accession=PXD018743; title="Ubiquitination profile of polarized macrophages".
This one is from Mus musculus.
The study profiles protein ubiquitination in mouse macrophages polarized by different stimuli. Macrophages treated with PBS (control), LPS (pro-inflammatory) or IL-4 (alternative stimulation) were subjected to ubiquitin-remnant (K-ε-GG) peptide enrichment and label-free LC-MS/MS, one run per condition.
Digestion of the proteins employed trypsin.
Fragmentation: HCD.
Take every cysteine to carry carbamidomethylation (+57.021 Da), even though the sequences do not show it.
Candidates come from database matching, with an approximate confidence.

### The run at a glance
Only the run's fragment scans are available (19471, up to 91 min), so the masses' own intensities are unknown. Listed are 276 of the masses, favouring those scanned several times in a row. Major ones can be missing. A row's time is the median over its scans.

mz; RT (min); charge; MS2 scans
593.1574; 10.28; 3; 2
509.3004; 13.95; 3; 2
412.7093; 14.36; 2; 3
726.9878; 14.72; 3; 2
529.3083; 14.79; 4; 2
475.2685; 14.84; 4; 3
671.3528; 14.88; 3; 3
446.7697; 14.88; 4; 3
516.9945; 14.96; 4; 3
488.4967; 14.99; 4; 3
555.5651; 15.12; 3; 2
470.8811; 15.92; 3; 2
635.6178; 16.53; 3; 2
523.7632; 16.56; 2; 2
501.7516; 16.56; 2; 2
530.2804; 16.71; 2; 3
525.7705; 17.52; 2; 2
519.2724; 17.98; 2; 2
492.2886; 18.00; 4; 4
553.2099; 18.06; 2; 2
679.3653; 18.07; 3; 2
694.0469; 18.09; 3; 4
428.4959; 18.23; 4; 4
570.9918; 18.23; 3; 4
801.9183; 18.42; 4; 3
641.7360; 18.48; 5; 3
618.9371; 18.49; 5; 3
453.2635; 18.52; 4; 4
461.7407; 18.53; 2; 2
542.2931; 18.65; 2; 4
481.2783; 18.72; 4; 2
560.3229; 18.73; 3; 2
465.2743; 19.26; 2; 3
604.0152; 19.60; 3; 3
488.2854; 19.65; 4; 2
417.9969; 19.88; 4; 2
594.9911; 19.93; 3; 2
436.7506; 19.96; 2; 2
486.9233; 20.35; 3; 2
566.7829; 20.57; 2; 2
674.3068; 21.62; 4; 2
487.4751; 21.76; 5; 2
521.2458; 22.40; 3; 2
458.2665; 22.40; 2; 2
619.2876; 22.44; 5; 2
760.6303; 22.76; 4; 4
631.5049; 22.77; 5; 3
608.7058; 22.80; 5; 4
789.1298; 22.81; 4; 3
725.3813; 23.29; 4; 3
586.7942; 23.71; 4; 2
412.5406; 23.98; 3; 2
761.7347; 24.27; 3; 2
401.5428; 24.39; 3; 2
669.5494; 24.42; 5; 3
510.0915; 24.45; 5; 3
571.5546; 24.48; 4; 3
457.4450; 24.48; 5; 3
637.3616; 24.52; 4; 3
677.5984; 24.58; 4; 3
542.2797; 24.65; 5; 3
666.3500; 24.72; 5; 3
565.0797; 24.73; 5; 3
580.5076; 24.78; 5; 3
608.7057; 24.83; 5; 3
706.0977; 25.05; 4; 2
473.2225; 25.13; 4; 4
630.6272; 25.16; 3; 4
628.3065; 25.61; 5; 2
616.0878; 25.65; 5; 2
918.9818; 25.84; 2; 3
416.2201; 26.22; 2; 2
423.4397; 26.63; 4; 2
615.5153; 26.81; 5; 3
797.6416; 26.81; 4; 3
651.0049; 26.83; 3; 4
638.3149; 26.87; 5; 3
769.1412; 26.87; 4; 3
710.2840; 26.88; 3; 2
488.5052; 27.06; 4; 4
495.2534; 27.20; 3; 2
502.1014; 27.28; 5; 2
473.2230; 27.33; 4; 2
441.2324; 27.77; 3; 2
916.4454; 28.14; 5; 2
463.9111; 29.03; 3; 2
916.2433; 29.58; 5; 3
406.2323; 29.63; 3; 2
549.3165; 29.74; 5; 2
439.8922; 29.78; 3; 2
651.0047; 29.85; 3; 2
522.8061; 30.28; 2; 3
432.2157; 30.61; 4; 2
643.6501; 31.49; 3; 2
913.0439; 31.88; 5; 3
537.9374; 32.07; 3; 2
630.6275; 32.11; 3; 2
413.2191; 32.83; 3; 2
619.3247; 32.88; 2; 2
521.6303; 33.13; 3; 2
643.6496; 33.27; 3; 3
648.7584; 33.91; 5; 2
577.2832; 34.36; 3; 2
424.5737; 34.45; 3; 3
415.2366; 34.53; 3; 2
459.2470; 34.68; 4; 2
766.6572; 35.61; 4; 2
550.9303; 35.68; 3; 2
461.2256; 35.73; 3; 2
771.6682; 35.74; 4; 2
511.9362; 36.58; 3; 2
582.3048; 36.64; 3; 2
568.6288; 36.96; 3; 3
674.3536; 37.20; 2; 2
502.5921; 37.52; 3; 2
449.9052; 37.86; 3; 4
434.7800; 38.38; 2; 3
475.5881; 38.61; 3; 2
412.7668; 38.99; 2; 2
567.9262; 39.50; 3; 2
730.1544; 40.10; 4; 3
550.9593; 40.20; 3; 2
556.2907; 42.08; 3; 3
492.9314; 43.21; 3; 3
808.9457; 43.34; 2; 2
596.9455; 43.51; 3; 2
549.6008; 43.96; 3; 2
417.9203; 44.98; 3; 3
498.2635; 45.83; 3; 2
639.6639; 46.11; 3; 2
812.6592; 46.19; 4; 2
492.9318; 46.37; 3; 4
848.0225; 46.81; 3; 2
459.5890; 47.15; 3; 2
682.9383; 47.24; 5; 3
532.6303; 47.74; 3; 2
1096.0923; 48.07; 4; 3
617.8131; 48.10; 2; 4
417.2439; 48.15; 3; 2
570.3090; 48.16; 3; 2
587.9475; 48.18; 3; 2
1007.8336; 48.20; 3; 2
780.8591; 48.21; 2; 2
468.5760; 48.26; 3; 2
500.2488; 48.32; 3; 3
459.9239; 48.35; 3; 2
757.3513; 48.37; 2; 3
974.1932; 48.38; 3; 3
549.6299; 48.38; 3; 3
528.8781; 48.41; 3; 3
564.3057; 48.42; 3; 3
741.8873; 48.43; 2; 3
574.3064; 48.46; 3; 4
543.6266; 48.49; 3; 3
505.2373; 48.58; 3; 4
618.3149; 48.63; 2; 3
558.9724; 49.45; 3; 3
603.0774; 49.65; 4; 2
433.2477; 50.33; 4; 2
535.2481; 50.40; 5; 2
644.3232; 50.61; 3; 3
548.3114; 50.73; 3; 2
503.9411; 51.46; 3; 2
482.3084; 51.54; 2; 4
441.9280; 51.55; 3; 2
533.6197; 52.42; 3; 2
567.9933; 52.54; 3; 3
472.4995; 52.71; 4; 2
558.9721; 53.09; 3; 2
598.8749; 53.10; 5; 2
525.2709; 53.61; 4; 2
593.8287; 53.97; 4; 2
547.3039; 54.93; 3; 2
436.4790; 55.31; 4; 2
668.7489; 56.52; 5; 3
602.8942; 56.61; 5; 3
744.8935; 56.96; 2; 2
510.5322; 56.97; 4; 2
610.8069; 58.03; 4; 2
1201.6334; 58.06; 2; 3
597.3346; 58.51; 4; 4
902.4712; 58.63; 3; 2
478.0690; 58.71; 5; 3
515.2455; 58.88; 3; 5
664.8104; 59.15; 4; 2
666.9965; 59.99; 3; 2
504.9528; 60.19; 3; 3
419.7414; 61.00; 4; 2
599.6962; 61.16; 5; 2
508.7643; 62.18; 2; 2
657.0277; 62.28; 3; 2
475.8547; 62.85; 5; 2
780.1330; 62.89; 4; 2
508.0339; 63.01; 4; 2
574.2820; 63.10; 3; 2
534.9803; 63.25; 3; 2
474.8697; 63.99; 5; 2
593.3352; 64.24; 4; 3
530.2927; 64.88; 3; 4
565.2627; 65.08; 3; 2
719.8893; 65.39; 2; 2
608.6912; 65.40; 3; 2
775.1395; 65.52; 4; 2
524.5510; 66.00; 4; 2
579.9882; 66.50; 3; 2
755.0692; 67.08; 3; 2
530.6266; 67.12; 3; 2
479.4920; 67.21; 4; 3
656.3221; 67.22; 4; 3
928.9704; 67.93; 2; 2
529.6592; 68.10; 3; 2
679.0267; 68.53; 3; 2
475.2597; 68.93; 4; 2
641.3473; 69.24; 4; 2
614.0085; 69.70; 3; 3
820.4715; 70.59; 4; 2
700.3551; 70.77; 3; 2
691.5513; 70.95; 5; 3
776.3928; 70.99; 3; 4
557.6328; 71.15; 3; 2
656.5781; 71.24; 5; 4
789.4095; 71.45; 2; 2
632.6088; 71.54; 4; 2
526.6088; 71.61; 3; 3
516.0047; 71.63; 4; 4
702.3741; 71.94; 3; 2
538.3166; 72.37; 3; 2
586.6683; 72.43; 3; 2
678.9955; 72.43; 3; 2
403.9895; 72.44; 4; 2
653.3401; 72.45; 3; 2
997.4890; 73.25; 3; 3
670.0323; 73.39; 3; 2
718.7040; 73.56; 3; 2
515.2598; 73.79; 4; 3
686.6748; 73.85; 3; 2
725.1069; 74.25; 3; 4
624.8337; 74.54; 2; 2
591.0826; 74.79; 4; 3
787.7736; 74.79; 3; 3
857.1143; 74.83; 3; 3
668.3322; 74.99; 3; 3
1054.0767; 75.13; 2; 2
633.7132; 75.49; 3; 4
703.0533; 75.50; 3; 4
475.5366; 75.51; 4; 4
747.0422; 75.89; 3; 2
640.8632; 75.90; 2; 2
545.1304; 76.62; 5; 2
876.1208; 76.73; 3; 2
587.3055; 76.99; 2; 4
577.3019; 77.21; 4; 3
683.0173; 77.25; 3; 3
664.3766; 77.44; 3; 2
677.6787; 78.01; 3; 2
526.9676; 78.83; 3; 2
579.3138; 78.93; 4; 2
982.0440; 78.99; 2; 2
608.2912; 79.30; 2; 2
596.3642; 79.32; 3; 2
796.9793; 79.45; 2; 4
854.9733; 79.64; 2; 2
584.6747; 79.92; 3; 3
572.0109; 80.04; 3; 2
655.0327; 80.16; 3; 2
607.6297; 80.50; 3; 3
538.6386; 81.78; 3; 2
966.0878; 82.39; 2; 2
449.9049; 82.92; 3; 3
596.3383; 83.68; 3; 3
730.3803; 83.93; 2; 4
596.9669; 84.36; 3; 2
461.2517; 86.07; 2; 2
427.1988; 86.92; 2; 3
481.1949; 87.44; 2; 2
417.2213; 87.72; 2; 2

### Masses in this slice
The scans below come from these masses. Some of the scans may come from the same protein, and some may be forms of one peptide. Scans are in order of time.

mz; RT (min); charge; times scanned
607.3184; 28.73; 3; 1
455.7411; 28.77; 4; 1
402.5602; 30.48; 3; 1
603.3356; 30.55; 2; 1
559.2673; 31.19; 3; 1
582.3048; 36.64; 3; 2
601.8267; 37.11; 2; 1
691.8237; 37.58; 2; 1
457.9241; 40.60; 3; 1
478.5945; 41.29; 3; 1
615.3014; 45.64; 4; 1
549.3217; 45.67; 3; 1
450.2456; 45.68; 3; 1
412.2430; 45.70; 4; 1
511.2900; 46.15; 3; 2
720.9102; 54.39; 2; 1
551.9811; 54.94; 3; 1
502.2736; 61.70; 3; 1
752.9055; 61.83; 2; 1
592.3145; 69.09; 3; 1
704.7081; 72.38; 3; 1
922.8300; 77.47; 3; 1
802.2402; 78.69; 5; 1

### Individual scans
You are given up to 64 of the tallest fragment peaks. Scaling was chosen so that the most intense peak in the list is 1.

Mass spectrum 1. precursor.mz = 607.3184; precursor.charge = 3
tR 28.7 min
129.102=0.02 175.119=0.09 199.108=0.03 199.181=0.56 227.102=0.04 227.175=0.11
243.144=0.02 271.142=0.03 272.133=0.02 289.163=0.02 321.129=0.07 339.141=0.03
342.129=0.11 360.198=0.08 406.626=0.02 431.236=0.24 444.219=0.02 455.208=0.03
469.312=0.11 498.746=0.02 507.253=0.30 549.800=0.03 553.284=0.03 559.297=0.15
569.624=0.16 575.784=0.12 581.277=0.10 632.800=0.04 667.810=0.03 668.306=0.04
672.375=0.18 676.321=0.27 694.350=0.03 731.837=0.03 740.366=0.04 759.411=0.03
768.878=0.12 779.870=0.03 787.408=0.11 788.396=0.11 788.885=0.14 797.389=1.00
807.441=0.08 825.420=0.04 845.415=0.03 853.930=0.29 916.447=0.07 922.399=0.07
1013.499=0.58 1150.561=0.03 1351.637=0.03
Candidate: LLK[+114.0429]SNHPEDLQAANR [0.99]
From: ADP-ribosylation factor-binding protein GGA2 (Gga2, Q6P5E6)
Annotation:
* 175.119 = y1
* 199.108 = int PE-CO
* 199.181 = a2
* 227.102 = int PE
* 227.175 = b2
* 271.142 = int QAA
* 272.133 = y2-NH3
* 289.163 = y2
* 321.129 = int SNH-H2O
* 339.141 = int SNH
* 342.129 = int PED
* 360.198 = y3
* 431.236 = y4
* 444.219 = int K[+114.0429]SN
* 469.312 = b3
* 507.253 = y9++
* 559.297 = y5
* 569.624 = y14+++
* 575.784 = y10++
* 581.277 = int K[+114.0429]SNH
* 632.800 = y11++
* 667.810 = y12-NH3++
* 668.306 = y12-NH3++ isotope
* 672.375 = y6
* 676.321 = y12++
* 787.408 = y7
* 797.389 = y13++
* 807.441 = b6
* 845.415 = y14-NH3++
* 853.930 = y14++
* 916.447 = y8
* 1013.499 = y9
* 1150.561 = y10
* 1351.637 = y12

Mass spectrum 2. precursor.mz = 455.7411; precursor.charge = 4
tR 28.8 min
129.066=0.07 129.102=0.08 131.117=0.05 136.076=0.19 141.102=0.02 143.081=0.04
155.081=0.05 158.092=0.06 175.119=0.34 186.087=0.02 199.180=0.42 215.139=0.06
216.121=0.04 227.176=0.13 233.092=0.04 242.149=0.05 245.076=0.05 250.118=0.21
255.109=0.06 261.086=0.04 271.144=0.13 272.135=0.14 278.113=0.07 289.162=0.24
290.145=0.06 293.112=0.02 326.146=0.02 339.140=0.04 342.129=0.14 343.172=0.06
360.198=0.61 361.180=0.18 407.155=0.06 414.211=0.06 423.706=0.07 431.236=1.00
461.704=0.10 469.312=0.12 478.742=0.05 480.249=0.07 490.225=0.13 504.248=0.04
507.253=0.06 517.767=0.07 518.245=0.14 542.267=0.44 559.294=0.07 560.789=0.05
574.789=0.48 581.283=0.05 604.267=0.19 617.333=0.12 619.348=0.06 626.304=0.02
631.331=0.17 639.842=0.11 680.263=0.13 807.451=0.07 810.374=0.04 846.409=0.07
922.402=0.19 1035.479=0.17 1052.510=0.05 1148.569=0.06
Same neutral mass as scan 1, in a different charge state and at about the same time. Shared peaks include scan 1's b3, b6, y1, y2, y3, y4, y5 and y9++.
Candidate: LLK[+114.0429]SNHPEDLQAANR [0.99]
From: ADP-ribosylation factor-binding protein GGA2 (Gga2, Q6P5E6)
Annotation:
* 143.081 = int AA
* 158.092 = y1-NH3
* 175.119 = y1
* 186.087 = int AN
* 199.180 = a2
* 216.121 = y4++
* 227.176 = b2
* 242.149 = int LQ
* 245.076 = int ED
* 272.135 = y2-NH3
* 289.162 = y2
* 339.140 = int SNH
* 342.129 = int PED
* 343.172 = y3-NH3
* 360.198 = y3
* 414.211 = y4-NH3
* 431.236 = y4
* 469.312 = b3
* 507.253 = y9++
* 542.267 = y5-NH3
* 559.294 = y5
* 574.789 = b9++
* 631.331 = b10++
* 807.451 = b6
* 1148.569 = b9

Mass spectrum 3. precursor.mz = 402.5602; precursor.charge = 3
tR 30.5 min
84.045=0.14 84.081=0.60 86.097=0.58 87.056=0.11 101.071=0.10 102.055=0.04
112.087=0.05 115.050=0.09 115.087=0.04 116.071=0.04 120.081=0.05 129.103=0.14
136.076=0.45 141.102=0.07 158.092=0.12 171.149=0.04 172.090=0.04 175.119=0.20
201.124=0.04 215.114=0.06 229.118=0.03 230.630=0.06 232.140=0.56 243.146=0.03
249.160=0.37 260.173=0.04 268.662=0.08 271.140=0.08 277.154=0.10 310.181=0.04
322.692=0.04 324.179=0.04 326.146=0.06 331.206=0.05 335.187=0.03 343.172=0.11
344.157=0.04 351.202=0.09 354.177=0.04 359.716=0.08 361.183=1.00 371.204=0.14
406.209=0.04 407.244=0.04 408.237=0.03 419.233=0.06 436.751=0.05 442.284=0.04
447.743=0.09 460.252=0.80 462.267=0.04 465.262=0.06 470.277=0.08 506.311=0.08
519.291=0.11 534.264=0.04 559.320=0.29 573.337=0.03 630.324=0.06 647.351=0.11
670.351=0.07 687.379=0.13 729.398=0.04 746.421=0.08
Candidate: LYK[+114.0429]QVVEGR [0.99]
From: ADP-ribosylation factor-binding protein GGA2 (Gga2, Q6P5E6)
Annotation:
* 84.045 = imm E-H2O
* 86.097 = imm L/I
* 101.071 = imm Q
* 102.055 = imm E
* 112.087 = imm R-NH3
* 136.076 = imm Y
* 158.092 = y1-NH3
* 172.090 = y3-H2O++
* 175.119 = y1
* 201.124 = int VE-CO
* 215.114 = y2-NH3
* 229.118 = int VE
* 230.630 = y4++
* 232.140 = y2
* 249.160 = a2
* 277.154 = b2
* 324.179 = b4++
* 335.187 = y6-H2O++
* 343.172 = y3-H2O
* 344.157 = y3-NH3
* 361.183 = y3
* 371.204 = int K[+114.0429]Q
* 406.209 = int YK[+114.0429]
* 460.252 = y4
* 465.262 = y7++
* 519.291 = b3
* 534.264 = int YK[+114.0429]Q
* 559.320 = y5
* 630.324 = b4-NH3
* 647.351 = b4
* 670.351 = y6-NH3
* 687.379 = y6
* 729.398 = b5-NH3
* 746.421 = b5

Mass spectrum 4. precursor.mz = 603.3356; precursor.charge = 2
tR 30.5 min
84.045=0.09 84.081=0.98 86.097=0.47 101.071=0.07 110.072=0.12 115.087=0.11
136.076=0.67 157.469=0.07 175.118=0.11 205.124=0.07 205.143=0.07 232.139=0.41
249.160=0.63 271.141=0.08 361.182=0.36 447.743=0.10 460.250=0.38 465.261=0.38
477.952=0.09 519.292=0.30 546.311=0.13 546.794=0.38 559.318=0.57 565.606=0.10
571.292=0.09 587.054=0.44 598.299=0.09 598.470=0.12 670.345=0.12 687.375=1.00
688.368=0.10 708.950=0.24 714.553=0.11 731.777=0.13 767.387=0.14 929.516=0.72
The same neutral mass as scan 3, at another charge and at about the same time. Recurring here: scan 3's b3, y1, y2, y3, y4, y5, y6 and y7++.
Candidate: LYK[+114.0429]QVVEGR [0.99]
From: ADP-ribosylation factor-binding protein GGA2 (Gga2, Q6P5E6)
Annotation:
* 84.045 = imm E-H2O
* 86.097 = imm L/I
* 101.071 = imm Q
* 136.076 = imm Y
* 175.118 = y1
* 232.139 = y2
* 249.160 = a2
* 361.182 = y3
* 460.250 = y4
* 465.261 = y7++
* 519.292 = b3
* 546.794 = y8++
* 559.318 = y5
* 670.345 = y6-NH3
* 687.375 = y6
* 929.516 = y7

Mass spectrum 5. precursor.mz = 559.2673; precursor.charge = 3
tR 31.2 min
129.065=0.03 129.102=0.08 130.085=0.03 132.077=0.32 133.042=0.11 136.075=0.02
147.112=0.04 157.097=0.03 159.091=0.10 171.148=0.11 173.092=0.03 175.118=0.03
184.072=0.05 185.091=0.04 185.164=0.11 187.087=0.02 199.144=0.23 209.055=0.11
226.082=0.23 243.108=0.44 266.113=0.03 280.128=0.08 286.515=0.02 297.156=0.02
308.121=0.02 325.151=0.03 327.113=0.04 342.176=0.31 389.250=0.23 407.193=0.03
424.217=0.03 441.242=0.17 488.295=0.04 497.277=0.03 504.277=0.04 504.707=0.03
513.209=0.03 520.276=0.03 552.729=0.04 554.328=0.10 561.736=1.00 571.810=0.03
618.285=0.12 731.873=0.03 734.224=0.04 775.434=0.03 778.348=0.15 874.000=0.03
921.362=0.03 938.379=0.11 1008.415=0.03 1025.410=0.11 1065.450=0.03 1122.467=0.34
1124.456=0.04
Candidate: NQVVIPSCCNDK[+114.0429]K [0.99]
From: ADP-ribosylation factor-binding protein GGA2 (Gga2, Q6P5E6)
Annotation:
* 129.102 = y1-H2O
* 130.085 = y1-NH3
* 133.042 = imm C(cam)
* 147.112 = y1
* 157.097 = int PS-CO
* 171.148 = int VV-CO
* 185.091 = int PS
* 199.144 = int VV
* 226.082 = b2-NH3
* 243.108 = b2
* 325.151 = b3-NH3
* 342.176 = b3
* 389.250 = y2
* 424.217 = b4-NH3
* 441.242 = b4
* 504.277 = y3
* 513.209 = y7++
* 552.729 = y8-H2O++
* 554.328 = b5
* 561.736 = y8++
* 734.224 = int PSCCND
* 778.348 = y5
* 938.379 = y6
* 1025.410 = y7
* 1122.467 = y8

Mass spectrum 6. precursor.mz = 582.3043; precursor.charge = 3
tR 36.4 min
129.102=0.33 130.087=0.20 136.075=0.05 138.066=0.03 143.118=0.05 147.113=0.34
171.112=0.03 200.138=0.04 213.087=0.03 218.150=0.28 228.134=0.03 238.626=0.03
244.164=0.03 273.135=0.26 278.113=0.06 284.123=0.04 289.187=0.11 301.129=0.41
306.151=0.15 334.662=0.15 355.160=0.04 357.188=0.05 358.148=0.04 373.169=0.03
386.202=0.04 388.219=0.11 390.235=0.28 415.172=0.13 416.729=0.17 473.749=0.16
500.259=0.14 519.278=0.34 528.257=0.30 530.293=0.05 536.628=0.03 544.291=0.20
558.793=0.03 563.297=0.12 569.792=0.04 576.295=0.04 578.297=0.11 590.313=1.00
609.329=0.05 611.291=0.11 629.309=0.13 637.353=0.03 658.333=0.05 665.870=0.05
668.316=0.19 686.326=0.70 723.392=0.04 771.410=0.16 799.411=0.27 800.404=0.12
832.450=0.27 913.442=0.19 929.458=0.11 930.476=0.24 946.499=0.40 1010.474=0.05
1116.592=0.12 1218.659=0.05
Candidate: HYGGLTGLNK[+114.0429]AETAAK [0.99]
From: Phosphoglycerate mutase 1 (Pgam1, Q9DBJ1) (or a close relative)
Annotation:
* 129.102 = y1-H2O
* 130.087 = y1-NH3
* 136.075 = imm Y
* 143.118 = int GL-CO
* 147.113 = y1
* 171.112 = int GL
* 200.138 = y2-H2O
* 218.150 = y2
* 228.134 = int LN
* 273.135 = a2
* 278.113 = int YGG
* 289.187 = y3
* 301.129 = b2
* 306.151 = b6-H2O++
* 334.662 = b7-H2O++
* 357.188 = int NK[+114.0429]
* 358.148 = b3
* 373.169 = int AETA
* 386.202 = int TGLN
* 390.235 = y4
* 415.172 = b4
* 416.729 = y7++
* 473.749 = y8++
* 500.259 = a5
* 519.278 = y5
* 528.257 = b5
* 530.293 = y9++
* 569.792 = b10-NH3++
* 576.295 = precursor-H2O+++
* 578.297 = b10++
* 590.313 = y6
* 609.329 = y11++
* 611.291 = b6-H2O
* 629.309 = b6
* 658.333 = a7
* 665.870 = y12++
* 668.316 = b7-H2O
* 686.326 = b7
* 771.410 = a8
* 799.411 = b8
* 832.450 = y7
* 913.442 = b9
* 929.458 = y8-NH3
* 946.499 = y8
* 1116.592 = y10

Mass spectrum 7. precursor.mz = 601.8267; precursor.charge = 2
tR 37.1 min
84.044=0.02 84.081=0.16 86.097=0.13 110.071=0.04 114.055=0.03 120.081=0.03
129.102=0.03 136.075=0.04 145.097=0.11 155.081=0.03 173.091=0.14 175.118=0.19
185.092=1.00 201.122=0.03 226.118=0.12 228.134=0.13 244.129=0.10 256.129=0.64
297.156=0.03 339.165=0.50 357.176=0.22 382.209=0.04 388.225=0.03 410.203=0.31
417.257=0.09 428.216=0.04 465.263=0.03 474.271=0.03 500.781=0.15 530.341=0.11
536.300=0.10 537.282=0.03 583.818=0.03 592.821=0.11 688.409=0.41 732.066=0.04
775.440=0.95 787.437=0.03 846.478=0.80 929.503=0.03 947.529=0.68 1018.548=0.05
Candidate: [+42.0106]-AAATASSALK[+114.0429]R [0.99]
From: Conserved oligomeric Golgi complex subunit 1 (Cog1, Q9Z160)
Annotation:
* 86.097 = imm L/I
* 114.055 = b1
* 145.097 = int AT-CO
* 155.081 = int AT-H2O
* 173.091 = int AT
* 175.118 = y1
* 185.092 = b2
* 226.118 = int AAT-H2O
* 228.134 = a3
* 244.129 = int AAT
* 256.129 = b3
* 339.165 = b4-H2O
* 357.176 = b4
* 388.225 = y6++
* 410.203 = b5-H2O
* 417.257 = y2
* 428.216 = b5
* 465.263 = y8-H2O++
* 474.271 = y8++
* 500.781 = y9-H2O++
* 530.341 = y3
* 536.300 = y10-H2O++
* 592.821 = precursor-H2O++
* 688.409 = y5
* 775.440 = y6
* 846.478 = y7
* 947.529 = y8

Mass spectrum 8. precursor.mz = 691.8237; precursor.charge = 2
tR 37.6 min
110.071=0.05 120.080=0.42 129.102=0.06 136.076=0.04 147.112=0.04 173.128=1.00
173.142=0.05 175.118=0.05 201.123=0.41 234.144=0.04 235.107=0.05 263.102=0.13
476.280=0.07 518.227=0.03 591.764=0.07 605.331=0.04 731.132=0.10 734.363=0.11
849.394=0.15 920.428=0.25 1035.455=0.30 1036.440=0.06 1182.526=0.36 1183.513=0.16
Candidate: SIFDADEEK[+114.0429]SK [0.99]
From: ADP-ribosylation factor-binding protein GGA2 (Gga2, Q6P5E6)
Annotation:
* 120.080 = imm F
* 129.102 = y1-H2O
* 147.112 = y1
* 173.128 = a2
* 201.123 = b2
* 234.144 = y2
* 235.107 = int FD-CO
* 263.102 = int FD
* 476.280 = y3
* 518.227 = y8++
* 591.764 = y9++
* 605.331 = y4
* 734.363 = y5
* 849.394 = y6
* 920.428 = y7
* 1035.455 = y8
* 1182.526 = y9

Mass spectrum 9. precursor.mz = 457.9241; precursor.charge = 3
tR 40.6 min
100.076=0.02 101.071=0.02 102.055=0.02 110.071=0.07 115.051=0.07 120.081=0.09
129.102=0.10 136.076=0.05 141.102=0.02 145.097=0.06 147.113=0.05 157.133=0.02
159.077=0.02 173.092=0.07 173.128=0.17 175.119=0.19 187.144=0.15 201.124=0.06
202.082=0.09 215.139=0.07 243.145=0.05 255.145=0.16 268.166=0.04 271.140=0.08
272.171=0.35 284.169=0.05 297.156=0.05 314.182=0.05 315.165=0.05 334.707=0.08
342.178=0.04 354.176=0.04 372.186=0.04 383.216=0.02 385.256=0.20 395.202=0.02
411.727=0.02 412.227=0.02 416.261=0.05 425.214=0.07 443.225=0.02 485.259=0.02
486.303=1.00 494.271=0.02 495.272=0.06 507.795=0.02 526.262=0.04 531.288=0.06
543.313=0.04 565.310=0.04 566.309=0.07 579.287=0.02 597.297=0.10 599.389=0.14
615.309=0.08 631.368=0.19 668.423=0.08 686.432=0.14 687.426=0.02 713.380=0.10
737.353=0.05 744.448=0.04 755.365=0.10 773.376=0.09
Candidate: EK[+114.0429]ATAASLTIPR [0.99]
From: Tapasin (Tapbp, Q9R233)
Annotation:
* 102.055 = a1
* 145.097 = int AT-CO
* 159.077 = int AS
* 173.092 = int AT
* 173.128 = int SL-CO
* 175.119 = y1
* 187.144 = int LT-CO
* 201.124 = int SL
* 215.139 = int LT
* 255.145 = y2-NH3
* 272.171 = y2
* 314.182 = int K[+114.0429]A
* 315.165 = int ATAA
* 334.707 = y6-H2O++
* 354.176 = b2-H2O
* 372.186 = b2
* 385.256 = y3
* 425.214 = b3-H2O
* 443.225 = b3
* 485.259 = b9-H2O++
* 486.303 = y4
* 526.262 = b4-H2O
* 597.297 = b5-H2O
* 599.389 = y5
* 615.309 = b5
* 755.365 = b7-H2O
* 773.376 = b7

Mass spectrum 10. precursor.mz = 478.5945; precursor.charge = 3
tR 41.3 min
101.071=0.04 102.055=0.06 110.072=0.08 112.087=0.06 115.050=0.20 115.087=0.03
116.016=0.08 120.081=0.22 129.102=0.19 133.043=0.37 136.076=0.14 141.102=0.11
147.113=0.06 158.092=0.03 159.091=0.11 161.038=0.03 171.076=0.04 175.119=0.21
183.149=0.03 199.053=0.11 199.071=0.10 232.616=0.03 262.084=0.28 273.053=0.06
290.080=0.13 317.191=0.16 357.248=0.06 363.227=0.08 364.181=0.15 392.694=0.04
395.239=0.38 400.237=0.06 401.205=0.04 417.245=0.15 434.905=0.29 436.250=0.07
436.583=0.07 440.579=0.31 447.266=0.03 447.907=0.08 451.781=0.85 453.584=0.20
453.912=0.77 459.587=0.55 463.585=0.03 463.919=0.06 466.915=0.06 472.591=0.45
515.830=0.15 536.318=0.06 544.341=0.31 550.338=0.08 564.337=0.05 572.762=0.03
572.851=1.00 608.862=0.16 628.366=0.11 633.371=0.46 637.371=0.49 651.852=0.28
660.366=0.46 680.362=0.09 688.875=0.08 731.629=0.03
Candidate: CEK[+114.0429]LRPTLFR [0.99]
From: ADP-ribosylation factor-binding protein GGA2 (Gga2, Q6P5E6)
Annotation:
* 102.055 = imm E
* 112.087 = imm R-NH3
* 120.081 = imm F
* 133.043 = a1
* 158.092 = y1-NH3
* 175.119 = y1
* 262.084 = a2
* 290.080 = b2
* 317.191 = y5++
* 392.694 = b5-NH3++
* 395.239 = y6++
* 401.205 = b5++
* 451.781 = y7++
* 472.591 = precursor-H2O+++
* 536.318 = y4
* 564.337 = y8-NH3++
* 572.851 = y8++
* 628.366 = y9-H2O++
* 633.371 = y5
* 637.371 = y9++

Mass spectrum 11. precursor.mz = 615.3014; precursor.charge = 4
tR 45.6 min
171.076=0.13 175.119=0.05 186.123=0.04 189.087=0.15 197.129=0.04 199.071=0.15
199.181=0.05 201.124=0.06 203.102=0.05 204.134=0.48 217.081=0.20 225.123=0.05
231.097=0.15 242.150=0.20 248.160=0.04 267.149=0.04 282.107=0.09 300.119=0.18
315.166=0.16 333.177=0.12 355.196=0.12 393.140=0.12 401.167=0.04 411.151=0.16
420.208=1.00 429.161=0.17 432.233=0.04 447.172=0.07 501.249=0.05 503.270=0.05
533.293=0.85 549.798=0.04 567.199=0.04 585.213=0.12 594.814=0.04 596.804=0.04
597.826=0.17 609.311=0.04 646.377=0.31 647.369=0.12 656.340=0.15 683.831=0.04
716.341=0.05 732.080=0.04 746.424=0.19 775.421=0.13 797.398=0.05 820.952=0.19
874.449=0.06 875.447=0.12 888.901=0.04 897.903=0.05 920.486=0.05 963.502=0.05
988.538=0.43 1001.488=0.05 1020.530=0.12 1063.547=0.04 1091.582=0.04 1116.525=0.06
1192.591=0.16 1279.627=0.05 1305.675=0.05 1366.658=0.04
Candidate: ESTESSPGK[+114.0429]HLVTSEELISEGK [0.90]
From: ADP-sugar pyrophosphatase (Nudt5, Q9JKX6)
Annotation:
* 186.123 = y2-H2O
* 189.087 = a2
* 199.071 = b2-H2O
* 201.124 = int VT
* 203.102 = int TE-CO
* 204.134 = y2
* 217.081 = b2
* 231.097 = int TE
* 267.149 = y5++
* 300.119 = b3-H2O
* 315.166 = y3-H2O
* 333.177 = y3
* 401.167 = int ESSP
* 420.208 = y4
* 429.161 = b4-H2O
* 447.172 = b4
* 533.293 = y5
* 646.377 = y6
* 683.831 = b12++
* 775.421 = y7
* 897.903 = b16-H2O++
* 1366.658 = b12

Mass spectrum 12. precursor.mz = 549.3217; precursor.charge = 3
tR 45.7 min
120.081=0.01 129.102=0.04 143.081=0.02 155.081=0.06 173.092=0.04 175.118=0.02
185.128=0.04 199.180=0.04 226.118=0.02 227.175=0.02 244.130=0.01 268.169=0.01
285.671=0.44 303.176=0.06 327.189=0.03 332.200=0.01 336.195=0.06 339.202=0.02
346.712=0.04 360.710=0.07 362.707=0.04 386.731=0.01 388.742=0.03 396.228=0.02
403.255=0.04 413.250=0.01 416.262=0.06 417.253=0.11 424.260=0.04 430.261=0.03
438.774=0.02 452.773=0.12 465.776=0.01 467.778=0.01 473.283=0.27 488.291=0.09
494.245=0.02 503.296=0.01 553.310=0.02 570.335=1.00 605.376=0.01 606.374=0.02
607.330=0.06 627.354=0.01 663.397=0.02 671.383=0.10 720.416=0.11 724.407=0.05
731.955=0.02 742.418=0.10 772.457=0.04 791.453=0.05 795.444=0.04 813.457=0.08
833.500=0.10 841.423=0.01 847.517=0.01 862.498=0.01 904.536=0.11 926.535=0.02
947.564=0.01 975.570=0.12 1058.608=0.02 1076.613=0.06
Candidate: GK[+114.0429]GHLLLAATPGLAGR [0.99]
From: Tapasin (Tapbp, Q9R233)
Annotation:
* 143.081 = int AA
* 155.081 = int PG
* 173.092 = int AT
* 175.118 = y1
* 185.128 = int LA
* 199.180 = int LL-CO
* 226.118 = int AAT-H2O
* 227.175 = int LL
* 244.130 = int AAT
* 285.671 = y6++
* 303.176 = y3
* 327.189 = y7-H2O++
* 336.195 = y7++
* 339.202 = int PGLA
* 360.710 = b6++
* 362.707 = y8-H2O++
* 416.262 = y4
* 417.253 = b7++
* 452.773 = b8++
* 473.283 = y5
* 488.291 = b9++
* 494.245 = b4
* 553.310 = y6-NH3
* 570.335 = y6
* 607.330 = b5
* 671.383 = y7
* 720.416 = b6
* 724.407 = y8-H2O
* 742.418 = y8
* 795.444 = y9-H2O
* 813.457 = y9
* 833.500 = b7
* 904.536 = b8
* 926.535 = y10
* 975.570 = b9
* 1058.608 = b10-H2O
* 1076.613 = b10

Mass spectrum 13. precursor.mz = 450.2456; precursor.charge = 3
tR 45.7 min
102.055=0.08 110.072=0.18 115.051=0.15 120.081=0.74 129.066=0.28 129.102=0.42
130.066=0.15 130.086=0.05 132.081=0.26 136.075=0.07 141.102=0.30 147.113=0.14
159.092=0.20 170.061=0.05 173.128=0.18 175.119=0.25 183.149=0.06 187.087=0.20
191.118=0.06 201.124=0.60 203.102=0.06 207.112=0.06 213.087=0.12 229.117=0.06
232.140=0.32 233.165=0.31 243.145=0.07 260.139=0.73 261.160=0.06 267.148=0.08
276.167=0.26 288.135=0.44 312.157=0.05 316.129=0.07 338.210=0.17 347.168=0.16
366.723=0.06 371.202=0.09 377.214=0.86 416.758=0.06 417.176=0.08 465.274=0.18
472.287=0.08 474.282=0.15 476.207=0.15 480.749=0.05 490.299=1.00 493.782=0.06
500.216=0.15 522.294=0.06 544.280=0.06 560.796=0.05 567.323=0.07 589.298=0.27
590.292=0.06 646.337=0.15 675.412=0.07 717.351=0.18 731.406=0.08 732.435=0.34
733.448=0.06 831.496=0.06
Candidate: TWETVK[+114.0429]LTTR [0.99]
From: ADP-sugar pyrophosphatase (Nudt5, Q9JKX6)
Annotation:
* 102.055 = imm E
* 159.092 = imm W
* 175.119 = y1
* 260.139 = a2
* 276.167 = y2
* 288.135 = b2
* 366.723 = y5++
* 377.214 = y3
* 417.176 = b3
* 472.287 = y4-H2O
* 490.299 = y4
* 500.216 = b4-H2O
* 522.294 = y8-H2O++
* 732.435 = y5
* 831.496 = y6

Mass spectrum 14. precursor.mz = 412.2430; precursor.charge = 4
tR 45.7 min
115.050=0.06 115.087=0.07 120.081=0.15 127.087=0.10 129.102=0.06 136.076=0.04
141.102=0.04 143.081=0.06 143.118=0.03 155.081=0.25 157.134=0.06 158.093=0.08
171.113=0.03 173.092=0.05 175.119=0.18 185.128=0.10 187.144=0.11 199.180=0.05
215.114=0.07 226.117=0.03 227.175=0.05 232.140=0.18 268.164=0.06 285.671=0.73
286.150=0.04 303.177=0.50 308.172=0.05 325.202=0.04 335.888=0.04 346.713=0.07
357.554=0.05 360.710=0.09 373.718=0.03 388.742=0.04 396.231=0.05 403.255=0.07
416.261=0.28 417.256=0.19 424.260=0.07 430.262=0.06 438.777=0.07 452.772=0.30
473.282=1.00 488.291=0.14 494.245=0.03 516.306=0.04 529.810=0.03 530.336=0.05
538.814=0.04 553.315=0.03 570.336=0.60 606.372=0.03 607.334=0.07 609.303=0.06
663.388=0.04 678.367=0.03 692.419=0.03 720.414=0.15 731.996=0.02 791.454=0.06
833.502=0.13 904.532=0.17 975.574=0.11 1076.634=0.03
The same neutral mass as scan 12, in a different charge state and at about the same time. Shared peaks include that scan's b9, b9++, y1, y3, y4, y5, y6 and y6++.
Candidate: GK[+114.0429]GHLLLAATPGLAGR [0.99]
From: Tapasin (Tapbp, Q9R233)
Annotation:
* 115.087 = int AA-CO
* 127.087 = int PG-CO
* 143.081 = int AA
* 143.118 = int GL-CO
* 155.081 = int PG
* 157.134 = int LA-CO
* 158.093 = y1-NH3
* 171.113 = int GL
* 173.092 = int AT
* 175.119 = y1
* 185.128 = int LA
* 199.180 = int LL-CO
* 215.114 = y2-NH3
* 227.175 = int LL
* 232.140 = y2
* 268.164 = int PGL
* 285.671 = y6++
* 286.150 = y3-NH3
* 303.177 = y3
* 308.172 = int GHL
* 360.710 = b6++
* 416.261 = y4
* 417.256 = b7++
* 452.772 = b8++
* 473.282 = y5
* 488.291 = b9++
* 494.245 = b4
* 529.810 = b10-H2O++
* 538.814 = b10++
* 553.315 = y6-NH3
* 570.336 = y6
* 607.334 = b5
* 663.388 = b13-H2O++
* 692.419 = a6
* 720.414 = b6
* 833.502 = b7
* 904.532 = b8
* 975.574 = b9

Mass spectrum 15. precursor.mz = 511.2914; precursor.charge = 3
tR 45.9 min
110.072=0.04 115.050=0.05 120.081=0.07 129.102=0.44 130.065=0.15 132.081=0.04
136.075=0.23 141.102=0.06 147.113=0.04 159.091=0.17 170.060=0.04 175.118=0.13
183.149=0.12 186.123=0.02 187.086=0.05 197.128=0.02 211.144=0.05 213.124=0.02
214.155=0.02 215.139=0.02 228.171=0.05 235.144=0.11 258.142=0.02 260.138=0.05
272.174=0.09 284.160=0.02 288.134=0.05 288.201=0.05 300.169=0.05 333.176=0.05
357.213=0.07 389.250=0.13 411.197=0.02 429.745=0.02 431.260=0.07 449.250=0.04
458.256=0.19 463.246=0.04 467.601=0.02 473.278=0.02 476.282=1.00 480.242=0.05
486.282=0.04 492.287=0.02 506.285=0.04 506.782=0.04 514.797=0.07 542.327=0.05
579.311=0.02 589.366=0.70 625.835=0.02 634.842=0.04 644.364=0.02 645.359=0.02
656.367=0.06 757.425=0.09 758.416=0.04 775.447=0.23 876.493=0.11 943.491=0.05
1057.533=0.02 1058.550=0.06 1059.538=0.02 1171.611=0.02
Candidate: KVEGK[+114.0429]TWLSTIR [0.99]
From: Tapasin (Tapbp, Q9R233)
Annotation:
* 159.091 = imm W
* 175.118 = y1
* 186.123 = y3-H2O++
* 197.128 = int TI-H2O
* 211.144 = b2-NH3
* 215.139 = int TI
* 228.171 = b2
* 260.138 = int TW-CO
* 272.174 = int GK[+114.0429]-CO
* 288.134 = int TW
* 288.201 = y2
* 300.169 = int GK[+114.0429]
* 357.213 = b3
* 389.250 = y3
* 429.745 = y7-H2O++
* 463.246 = b7-H2O++
* 476.282 = y4
* 589.366 = y5
* 656.367 = b5
* 757.425 = b6
* 758.416 = y6-NH3
* 775.447 = y6
* 876.493 = y7
* 943.491 = b7

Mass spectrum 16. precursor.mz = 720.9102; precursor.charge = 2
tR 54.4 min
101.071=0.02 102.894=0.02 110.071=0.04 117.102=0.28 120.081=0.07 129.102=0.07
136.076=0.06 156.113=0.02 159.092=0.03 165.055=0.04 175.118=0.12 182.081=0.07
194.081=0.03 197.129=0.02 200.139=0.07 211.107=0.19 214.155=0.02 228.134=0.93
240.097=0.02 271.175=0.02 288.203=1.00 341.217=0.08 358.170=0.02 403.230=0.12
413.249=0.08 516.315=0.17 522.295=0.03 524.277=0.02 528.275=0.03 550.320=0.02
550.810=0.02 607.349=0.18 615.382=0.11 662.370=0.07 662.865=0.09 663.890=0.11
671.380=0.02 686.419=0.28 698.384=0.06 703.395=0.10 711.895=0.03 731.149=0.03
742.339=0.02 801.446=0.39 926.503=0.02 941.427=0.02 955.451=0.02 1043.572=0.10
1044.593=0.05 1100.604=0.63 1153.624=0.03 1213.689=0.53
Candidate: VQLGK[+114.0429]DAVLDLR [0.99]
From: Tapasin (Tapbp, Q9R233)
Annotation:
* 101.071 = imm Q
* 175.118 = y1
* 200.139 = a2
* 211.107 = b2-NH3
* 228.134 = b2
* 271.175 = y2-NH3
* 288.203 = y2
* 341.217 = b3
* 358.170 = int K[+114.0429]D
* 403.230 = y3
* 413.249 = int LGK[+114.0429]
* 516.315 = y4
* 522.295 = y8++
* 528.275 = int LGK[+114.0429]D
* 550.810 = y9++
* 607.349 = y10++
* 615.382 = y5
* 662.370 = y11-H2O++
* 662.865 = y11-NH3++
* 671.380 = y11++
* 686.419 = y6
* 801.446 = y7
* 1100.604 = y9
* 1153.624 = b10
* 1213.689 = y10

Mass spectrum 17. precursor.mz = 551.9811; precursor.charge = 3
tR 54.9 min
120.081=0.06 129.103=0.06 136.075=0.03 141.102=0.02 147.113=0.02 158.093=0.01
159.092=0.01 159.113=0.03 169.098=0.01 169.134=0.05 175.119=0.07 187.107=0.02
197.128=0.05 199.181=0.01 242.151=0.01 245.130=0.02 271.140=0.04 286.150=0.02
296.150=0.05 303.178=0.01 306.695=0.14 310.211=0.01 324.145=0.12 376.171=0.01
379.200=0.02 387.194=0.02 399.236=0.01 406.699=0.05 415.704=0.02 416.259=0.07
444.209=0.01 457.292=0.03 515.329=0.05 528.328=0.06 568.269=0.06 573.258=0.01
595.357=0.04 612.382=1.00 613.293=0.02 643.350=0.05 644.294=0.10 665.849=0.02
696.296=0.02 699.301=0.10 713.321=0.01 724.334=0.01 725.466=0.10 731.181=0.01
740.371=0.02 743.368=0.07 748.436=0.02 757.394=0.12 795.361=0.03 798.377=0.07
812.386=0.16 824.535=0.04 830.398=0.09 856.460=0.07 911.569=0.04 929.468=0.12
Candidate: GK[+114.0429]SADAVSVIPVLQR [0.99]
From: ADP-sugar pyrophosphatase (Nudt5, Q9JKX6)
Annotation:
* 158.093 = y1-NH3
* 159.113 = int VS-CO
* 169.098 = int VS-H2O
* 169.134 = int PV-CO
* 175.119 = y1
* 187.107 = int VS
* 197.128 = int PV
* 242.151 = int LQ
* 286.150 = y2-NH3
* 303.178 = y2
* 306.695 = y5++
* 310.211 = int VIP
* 387.194 = b3
* 399.236 = y3-NH3
* 406.699 = b8-H2O++
* 415.704 = b8++
* 416.259 = y3
* 515.329 = y4
* 573.258 = b5
* 595.357 = y5-NH3
* 612.382 = y5
* 644.294 = b6
* 725.466 = y6
* 743.368 = b7
* 812.386 = b8-H2O
* 824.535 = y7
* 830.398 = b8
* 911.569 = y8
* 929.468 = b9
Looks chimeric with: HWPFMVVNDAGRPK, 3+, precursor 551.95. Ions: y1 147.113, b2 324.145, y5 528.328, b4 568.269, y6 643.350, y7 757.394, b6 798.377, y8 856.460

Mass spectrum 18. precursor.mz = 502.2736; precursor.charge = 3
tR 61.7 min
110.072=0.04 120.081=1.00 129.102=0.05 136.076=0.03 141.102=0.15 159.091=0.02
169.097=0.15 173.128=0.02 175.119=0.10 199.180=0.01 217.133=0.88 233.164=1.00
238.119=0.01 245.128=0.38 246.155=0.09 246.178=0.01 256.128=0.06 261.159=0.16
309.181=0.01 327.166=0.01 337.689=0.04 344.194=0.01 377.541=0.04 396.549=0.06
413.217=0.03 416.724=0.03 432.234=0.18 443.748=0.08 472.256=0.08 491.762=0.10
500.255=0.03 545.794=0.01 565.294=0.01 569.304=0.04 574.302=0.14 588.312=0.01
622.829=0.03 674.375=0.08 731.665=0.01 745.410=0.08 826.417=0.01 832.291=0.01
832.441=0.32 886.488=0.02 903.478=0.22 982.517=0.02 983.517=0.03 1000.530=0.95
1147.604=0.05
Candidate: FIPFPASAK[+114.0429]WAR [0.99]
From: Tapasin (Tapbp, Q9R233)
Annotation:
* 120.081 = imm F
* 141.102 = int PA-CO
* 159.091 = imm W
* 169.097 = int PA
* 175.119 = y1
* 217.133 = int PF-CO
* 233.164 = a2
* 238.119 = int PAS-H2O
* 245.128 = int PF
* 246.155 = y2
* 256.128 = int PAS
* 261.159 = b2
* 327.166 = int PASA
* 337.689 = y4++
* 413.217 = int PFPA
* 416.724 = y6++
* 432.234 = y3
* 491.762 = y8-H2O++
* 565.294 = y9-H2O++
* 569.304 = int PASAK[+114.0429]
* 574.302 = y9++
* 622.829 = y10++
* 674.375 = y4
* 745.410 = y5
* 832.441 = y6
* 903.478 = y7
* 982.517 = y8-H2O
* 1000.530 = y8
* 1147.604 = y9

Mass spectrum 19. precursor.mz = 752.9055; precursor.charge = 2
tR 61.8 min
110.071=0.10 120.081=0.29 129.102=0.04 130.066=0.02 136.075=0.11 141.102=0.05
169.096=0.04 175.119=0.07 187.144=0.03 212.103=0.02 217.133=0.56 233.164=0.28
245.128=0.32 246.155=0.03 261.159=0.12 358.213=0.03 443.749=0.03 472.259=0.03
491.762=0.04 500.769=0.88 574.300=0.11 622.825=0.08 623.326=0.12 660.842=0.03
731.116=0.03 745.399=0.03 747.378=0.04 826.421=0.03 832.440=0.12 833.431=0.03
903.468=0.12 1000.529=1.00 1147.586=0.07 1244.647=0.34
Same neutral mass as scan 18, at another charge and at about the same time. Shared peaks include scan 18's y2, y5, y6, y7, y8, y9, y9++ and y10++.
Candidate: FIPFPASAK[+114.0429]WAR [0.99]
From: Tapasin (Tapbp, Q9R233)
Annotation:
* 120.081 = imm F
* 141.102 = int PA-CO
* 169.096 = int PA
* 175.119 = y1
* 217.133 = int PF-CO
* 233.164 = a2
* 245.128 = int PF
* 246.155 = y2
* 261.159 = b2
* 358.213 = b3
* 491.762 = y8-H2O++
* 500.769 = y8++
* 574.300 = y9++
* 622.825 = y10++
* 623.326 = y10++ isotope
* 745.399 = y5
* 832.440 = y6
* 903.468 = y7
* 1000.529 = y8
* 1147.586 = y9
* 1244.647 = y10

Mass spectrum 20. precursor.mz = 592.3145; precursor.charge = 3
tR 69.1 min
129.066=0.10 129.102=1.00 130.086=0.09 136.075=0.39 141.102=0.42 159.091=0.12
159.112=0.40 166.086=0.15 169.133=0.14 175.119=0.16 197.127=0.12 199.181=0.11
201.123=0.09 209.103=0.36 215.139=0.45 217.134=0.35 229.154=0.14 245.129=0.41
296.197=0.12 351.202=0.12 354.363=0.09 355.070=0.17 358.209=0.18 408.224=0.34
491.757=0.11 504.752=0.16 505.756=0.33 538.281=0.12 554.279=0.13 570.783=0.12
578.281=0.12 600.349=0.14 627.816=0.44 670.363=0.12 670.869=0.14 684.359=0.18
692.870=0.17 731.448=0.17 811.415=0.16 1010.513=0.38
Candidate: HANSKPFEVPFLK[+114.0429]F [0.99]
From: ADP-sugar pyrophosphatase (Nudt5, Q9JKX6)
Annotation:
* 166.086 = y1
* 209.103 = b2
* 408.224 = y2
* 505.756 = b9++
* 554.279 = b10++
* 600.349 = int PFLK[+114.0429]
* 627.816 = b11++
* 684.359 = b12++
* 1010.513 = b9

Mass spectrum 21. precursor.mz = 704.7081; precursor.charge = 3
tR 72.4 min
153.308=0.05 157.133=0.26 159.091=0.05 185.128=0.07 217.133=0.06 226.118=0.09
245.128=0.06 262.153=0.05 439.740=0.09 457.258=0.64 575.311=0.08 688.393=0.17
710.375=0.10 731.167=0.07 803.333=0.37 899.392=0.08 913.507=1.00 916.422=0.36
Candidate: ALPFWNEEIVPQIK[+114.0429]EGK [0.80] / ALPFWNEEIVPQIKEGK[+114.0429] [0.10]
From: Phosphoglycerate mutase 1 (Pgam1, Q9DBJ1)
Annotation under the best match:
* 157.133 = a2
* 159.091 = imm W
* 185.128 = b2
* 217.133 = int PF-CO
* 226.118 = int PQ
* 245.128 = int PF
* 457.258 = y7++
* 575.311 = y4
* 688.393 = y5
* 710.375 = int PQIK[+114.0429]E
* 803.333 = int PFWNEE
* 913.507 = y7

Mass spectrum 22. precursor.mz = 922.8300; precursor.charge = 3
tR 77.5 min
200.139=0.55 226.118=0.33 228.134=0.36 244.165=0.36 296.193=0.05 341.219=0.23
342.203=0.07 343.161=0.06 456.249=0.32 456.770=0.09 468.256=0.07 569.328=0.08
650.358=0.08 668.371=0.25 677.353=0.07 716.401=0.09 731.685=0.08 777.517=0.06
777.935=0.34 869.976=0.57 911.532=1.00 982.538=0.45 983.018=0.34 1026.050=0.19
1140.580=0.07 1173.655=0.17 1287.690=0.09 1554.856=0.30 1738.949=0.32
Candidate: NLLDLFSPQPSPGLNYVPQK[+114.0429]SIPK [0.99]
From: ADP-ribosylation factor-binding protein GGA2 (Gga2, Q6P5E6)
Annotation:
* 200.139 = a2
* 226.118 = int PQ
* 228.134 = b2
* 244.165 = y2
* 341.219 = b3
* 342.203 = int LLD
* 456.249 = b4
* 468.256 = int PQK[+114.0429]
* 569.328 = b5
* 668.371 = int PQK[+114.0429]SI
* 716.401 = b6
* 777.935 = y13++
* 869.976 = y15++
* 911.532 = y7
* 982.538 = y17++
* 1026.050 = y18++
* 1173.655 = y9
* 1554.856 = y13
* 1738.949 = y15

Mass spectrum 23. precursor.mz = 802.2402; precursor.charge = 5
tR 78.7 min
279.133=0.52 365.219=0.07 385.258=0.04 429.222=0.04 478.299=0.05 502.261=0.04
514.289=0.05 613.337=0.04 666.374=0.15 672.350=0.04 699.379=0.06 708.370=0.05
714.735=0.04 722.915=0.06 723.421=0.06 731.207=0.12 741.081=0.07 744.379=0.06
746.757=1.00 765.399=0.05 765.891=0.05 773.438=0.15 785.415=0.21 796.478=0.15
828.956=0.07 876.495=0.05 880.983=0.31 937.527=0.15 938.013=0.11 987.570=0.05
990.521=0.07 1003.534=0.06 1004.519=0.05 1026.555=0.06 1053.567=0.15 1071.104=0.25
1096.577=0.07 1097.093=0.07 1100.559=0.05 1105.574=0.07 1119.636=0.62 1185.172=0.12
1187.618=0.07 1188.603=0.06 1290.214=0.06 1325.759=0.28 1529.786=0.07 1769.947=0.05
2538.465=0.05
Candidate: LQPASSSK[+114.0429]LPAFSPLMPPAVISQTLLLDNPHKEPIR [0.90]
From: ADP-ribosylation factor-binding protein GGA2 (Gga2, Q6P5E6)
Annotation:
* 365.219 = int PPAV
* 385.258 = y3
* 478.299 = int PPAVI
* 613.337 = int PAFSPL
* 666.374 = y11++
* 722.915 = y12++
* 723.421 = y12++ isotope
* 746.757 = y20+++
* 773.438 = y13++
* 828.956 = y14-NH3++
* 876.495 = y7
* 880.983 = y15++
* 937.527 = y16++
* 1026.555 = b9
* 1071.104 = y19++
* 1105.574 = y9
* 1119.636 = y20++
* 1290.214 = y23++

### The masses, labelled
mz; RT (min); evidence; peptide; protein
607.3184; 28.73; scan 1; LLK[+114.0429]SNHPEDLQAANR; Gga2
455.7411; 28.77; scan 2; LLK[+114.0429]SNHPEDLQAANR; Gga2
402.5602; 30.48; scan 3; LYK[+114.0429]QVVEGR; Gga2
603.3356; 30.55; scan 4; LYK[+114.0429]QVVEGR; Gga2
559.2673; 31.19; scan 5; NQVVIPSCCNDK[+114.0429]K; Gga2
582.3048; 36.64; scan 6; HYGGLTGLNK[+114.0429]AETAAK; Pgam1 (or a close relative)
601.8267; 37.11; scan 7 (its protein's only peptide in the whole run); [+42.0106]-AAATASSALK[+114.0429]R; Cog1 (rests on one peptide)
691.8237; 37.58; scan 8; SIFDADEEK[+114.0429]SK; Gga2
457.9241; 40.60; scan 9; EK[+114.0429]ATAASLTIPR; Tapbp
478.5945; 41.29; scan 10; CEK[+114.0429]LRPTLFR; Gga2
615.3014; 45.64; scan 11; ESTESSPGK[+114.0429]HLVTSEELISEGK; Nudt5
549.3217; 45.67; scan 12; GK[+114.0429]GHLLLAATPGLAGR; Tapbp
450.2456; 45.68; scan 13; TWETVK[+114.0429]LTTR; Nudt5
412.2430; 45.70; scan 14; GK[+114.0429]GHLLLAATPGLAGR; Tapbp
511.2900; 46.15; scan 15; KVEGK[+114.0429]TWLSTIR; Tapbp
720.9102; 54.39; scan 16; VQLGK[+114.0429]DAVLDLR; Tapbp
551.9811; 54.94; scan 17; GK[+114.0429]SADAVSVIPVLQR; Nudt5
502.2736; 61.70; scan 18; FIPFPASAK[+114.0429]WAR; Tapbp
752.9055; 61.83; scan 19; FIPFPASAK[+114.0429]WAR; Tapbp
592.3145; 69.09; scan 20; HANSKPFEVPFLK[+114.0429]F; Nudt5
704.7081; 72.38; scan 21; ALPFWNEEIVPQIK[+114.0429]EGK (site uncertain); Pgam1
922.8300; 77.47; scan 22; NLLDLFSPQPSPGLNYVPQK[+114.0429]SIPK; Gga2
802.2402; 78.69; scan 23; LQPASSSK[+114.0429]LPAFSPLMPPAVISQTLLLDNPHKEPIR; Gga2

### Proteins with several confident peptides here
- Scans 1, 2, 3, 4, 5, 8, 10, 22 and 23: 7 peptides of ADP-ribosylation factor-binding protein GGA2 (Gga2, Q6P5E6). These scans cover residues 185-195, 200-214, 274-283, 311-319, 376-388, 408-431 and 536-571 of its 603 residues.
- Scans 6 and 21: 2 peptides of Phosphoglycerate mutase 1 (Pgam1, Q9DBJ1). These scans cover residues 91-106 and 163-179 of its 254 residues. 1 of the peptides could also come from a close relative.
- Scans 9, 12, 14, 15, 16, 18 and 19: 5 peptides of Tapasin (Tapbp, Q9R233). These scans cover residues 99-110, 173-184, 215-230, 345-356 and 448-459 of its 465 residues.
- Scans 11, 13, 17 and 20: 4 peptides of ADP-sugar pyrophosphatase (Nudt5, Q9JKX6). These scans cover residues 5-26, 44-53, 55-69 and 205-218 of its 218 residues.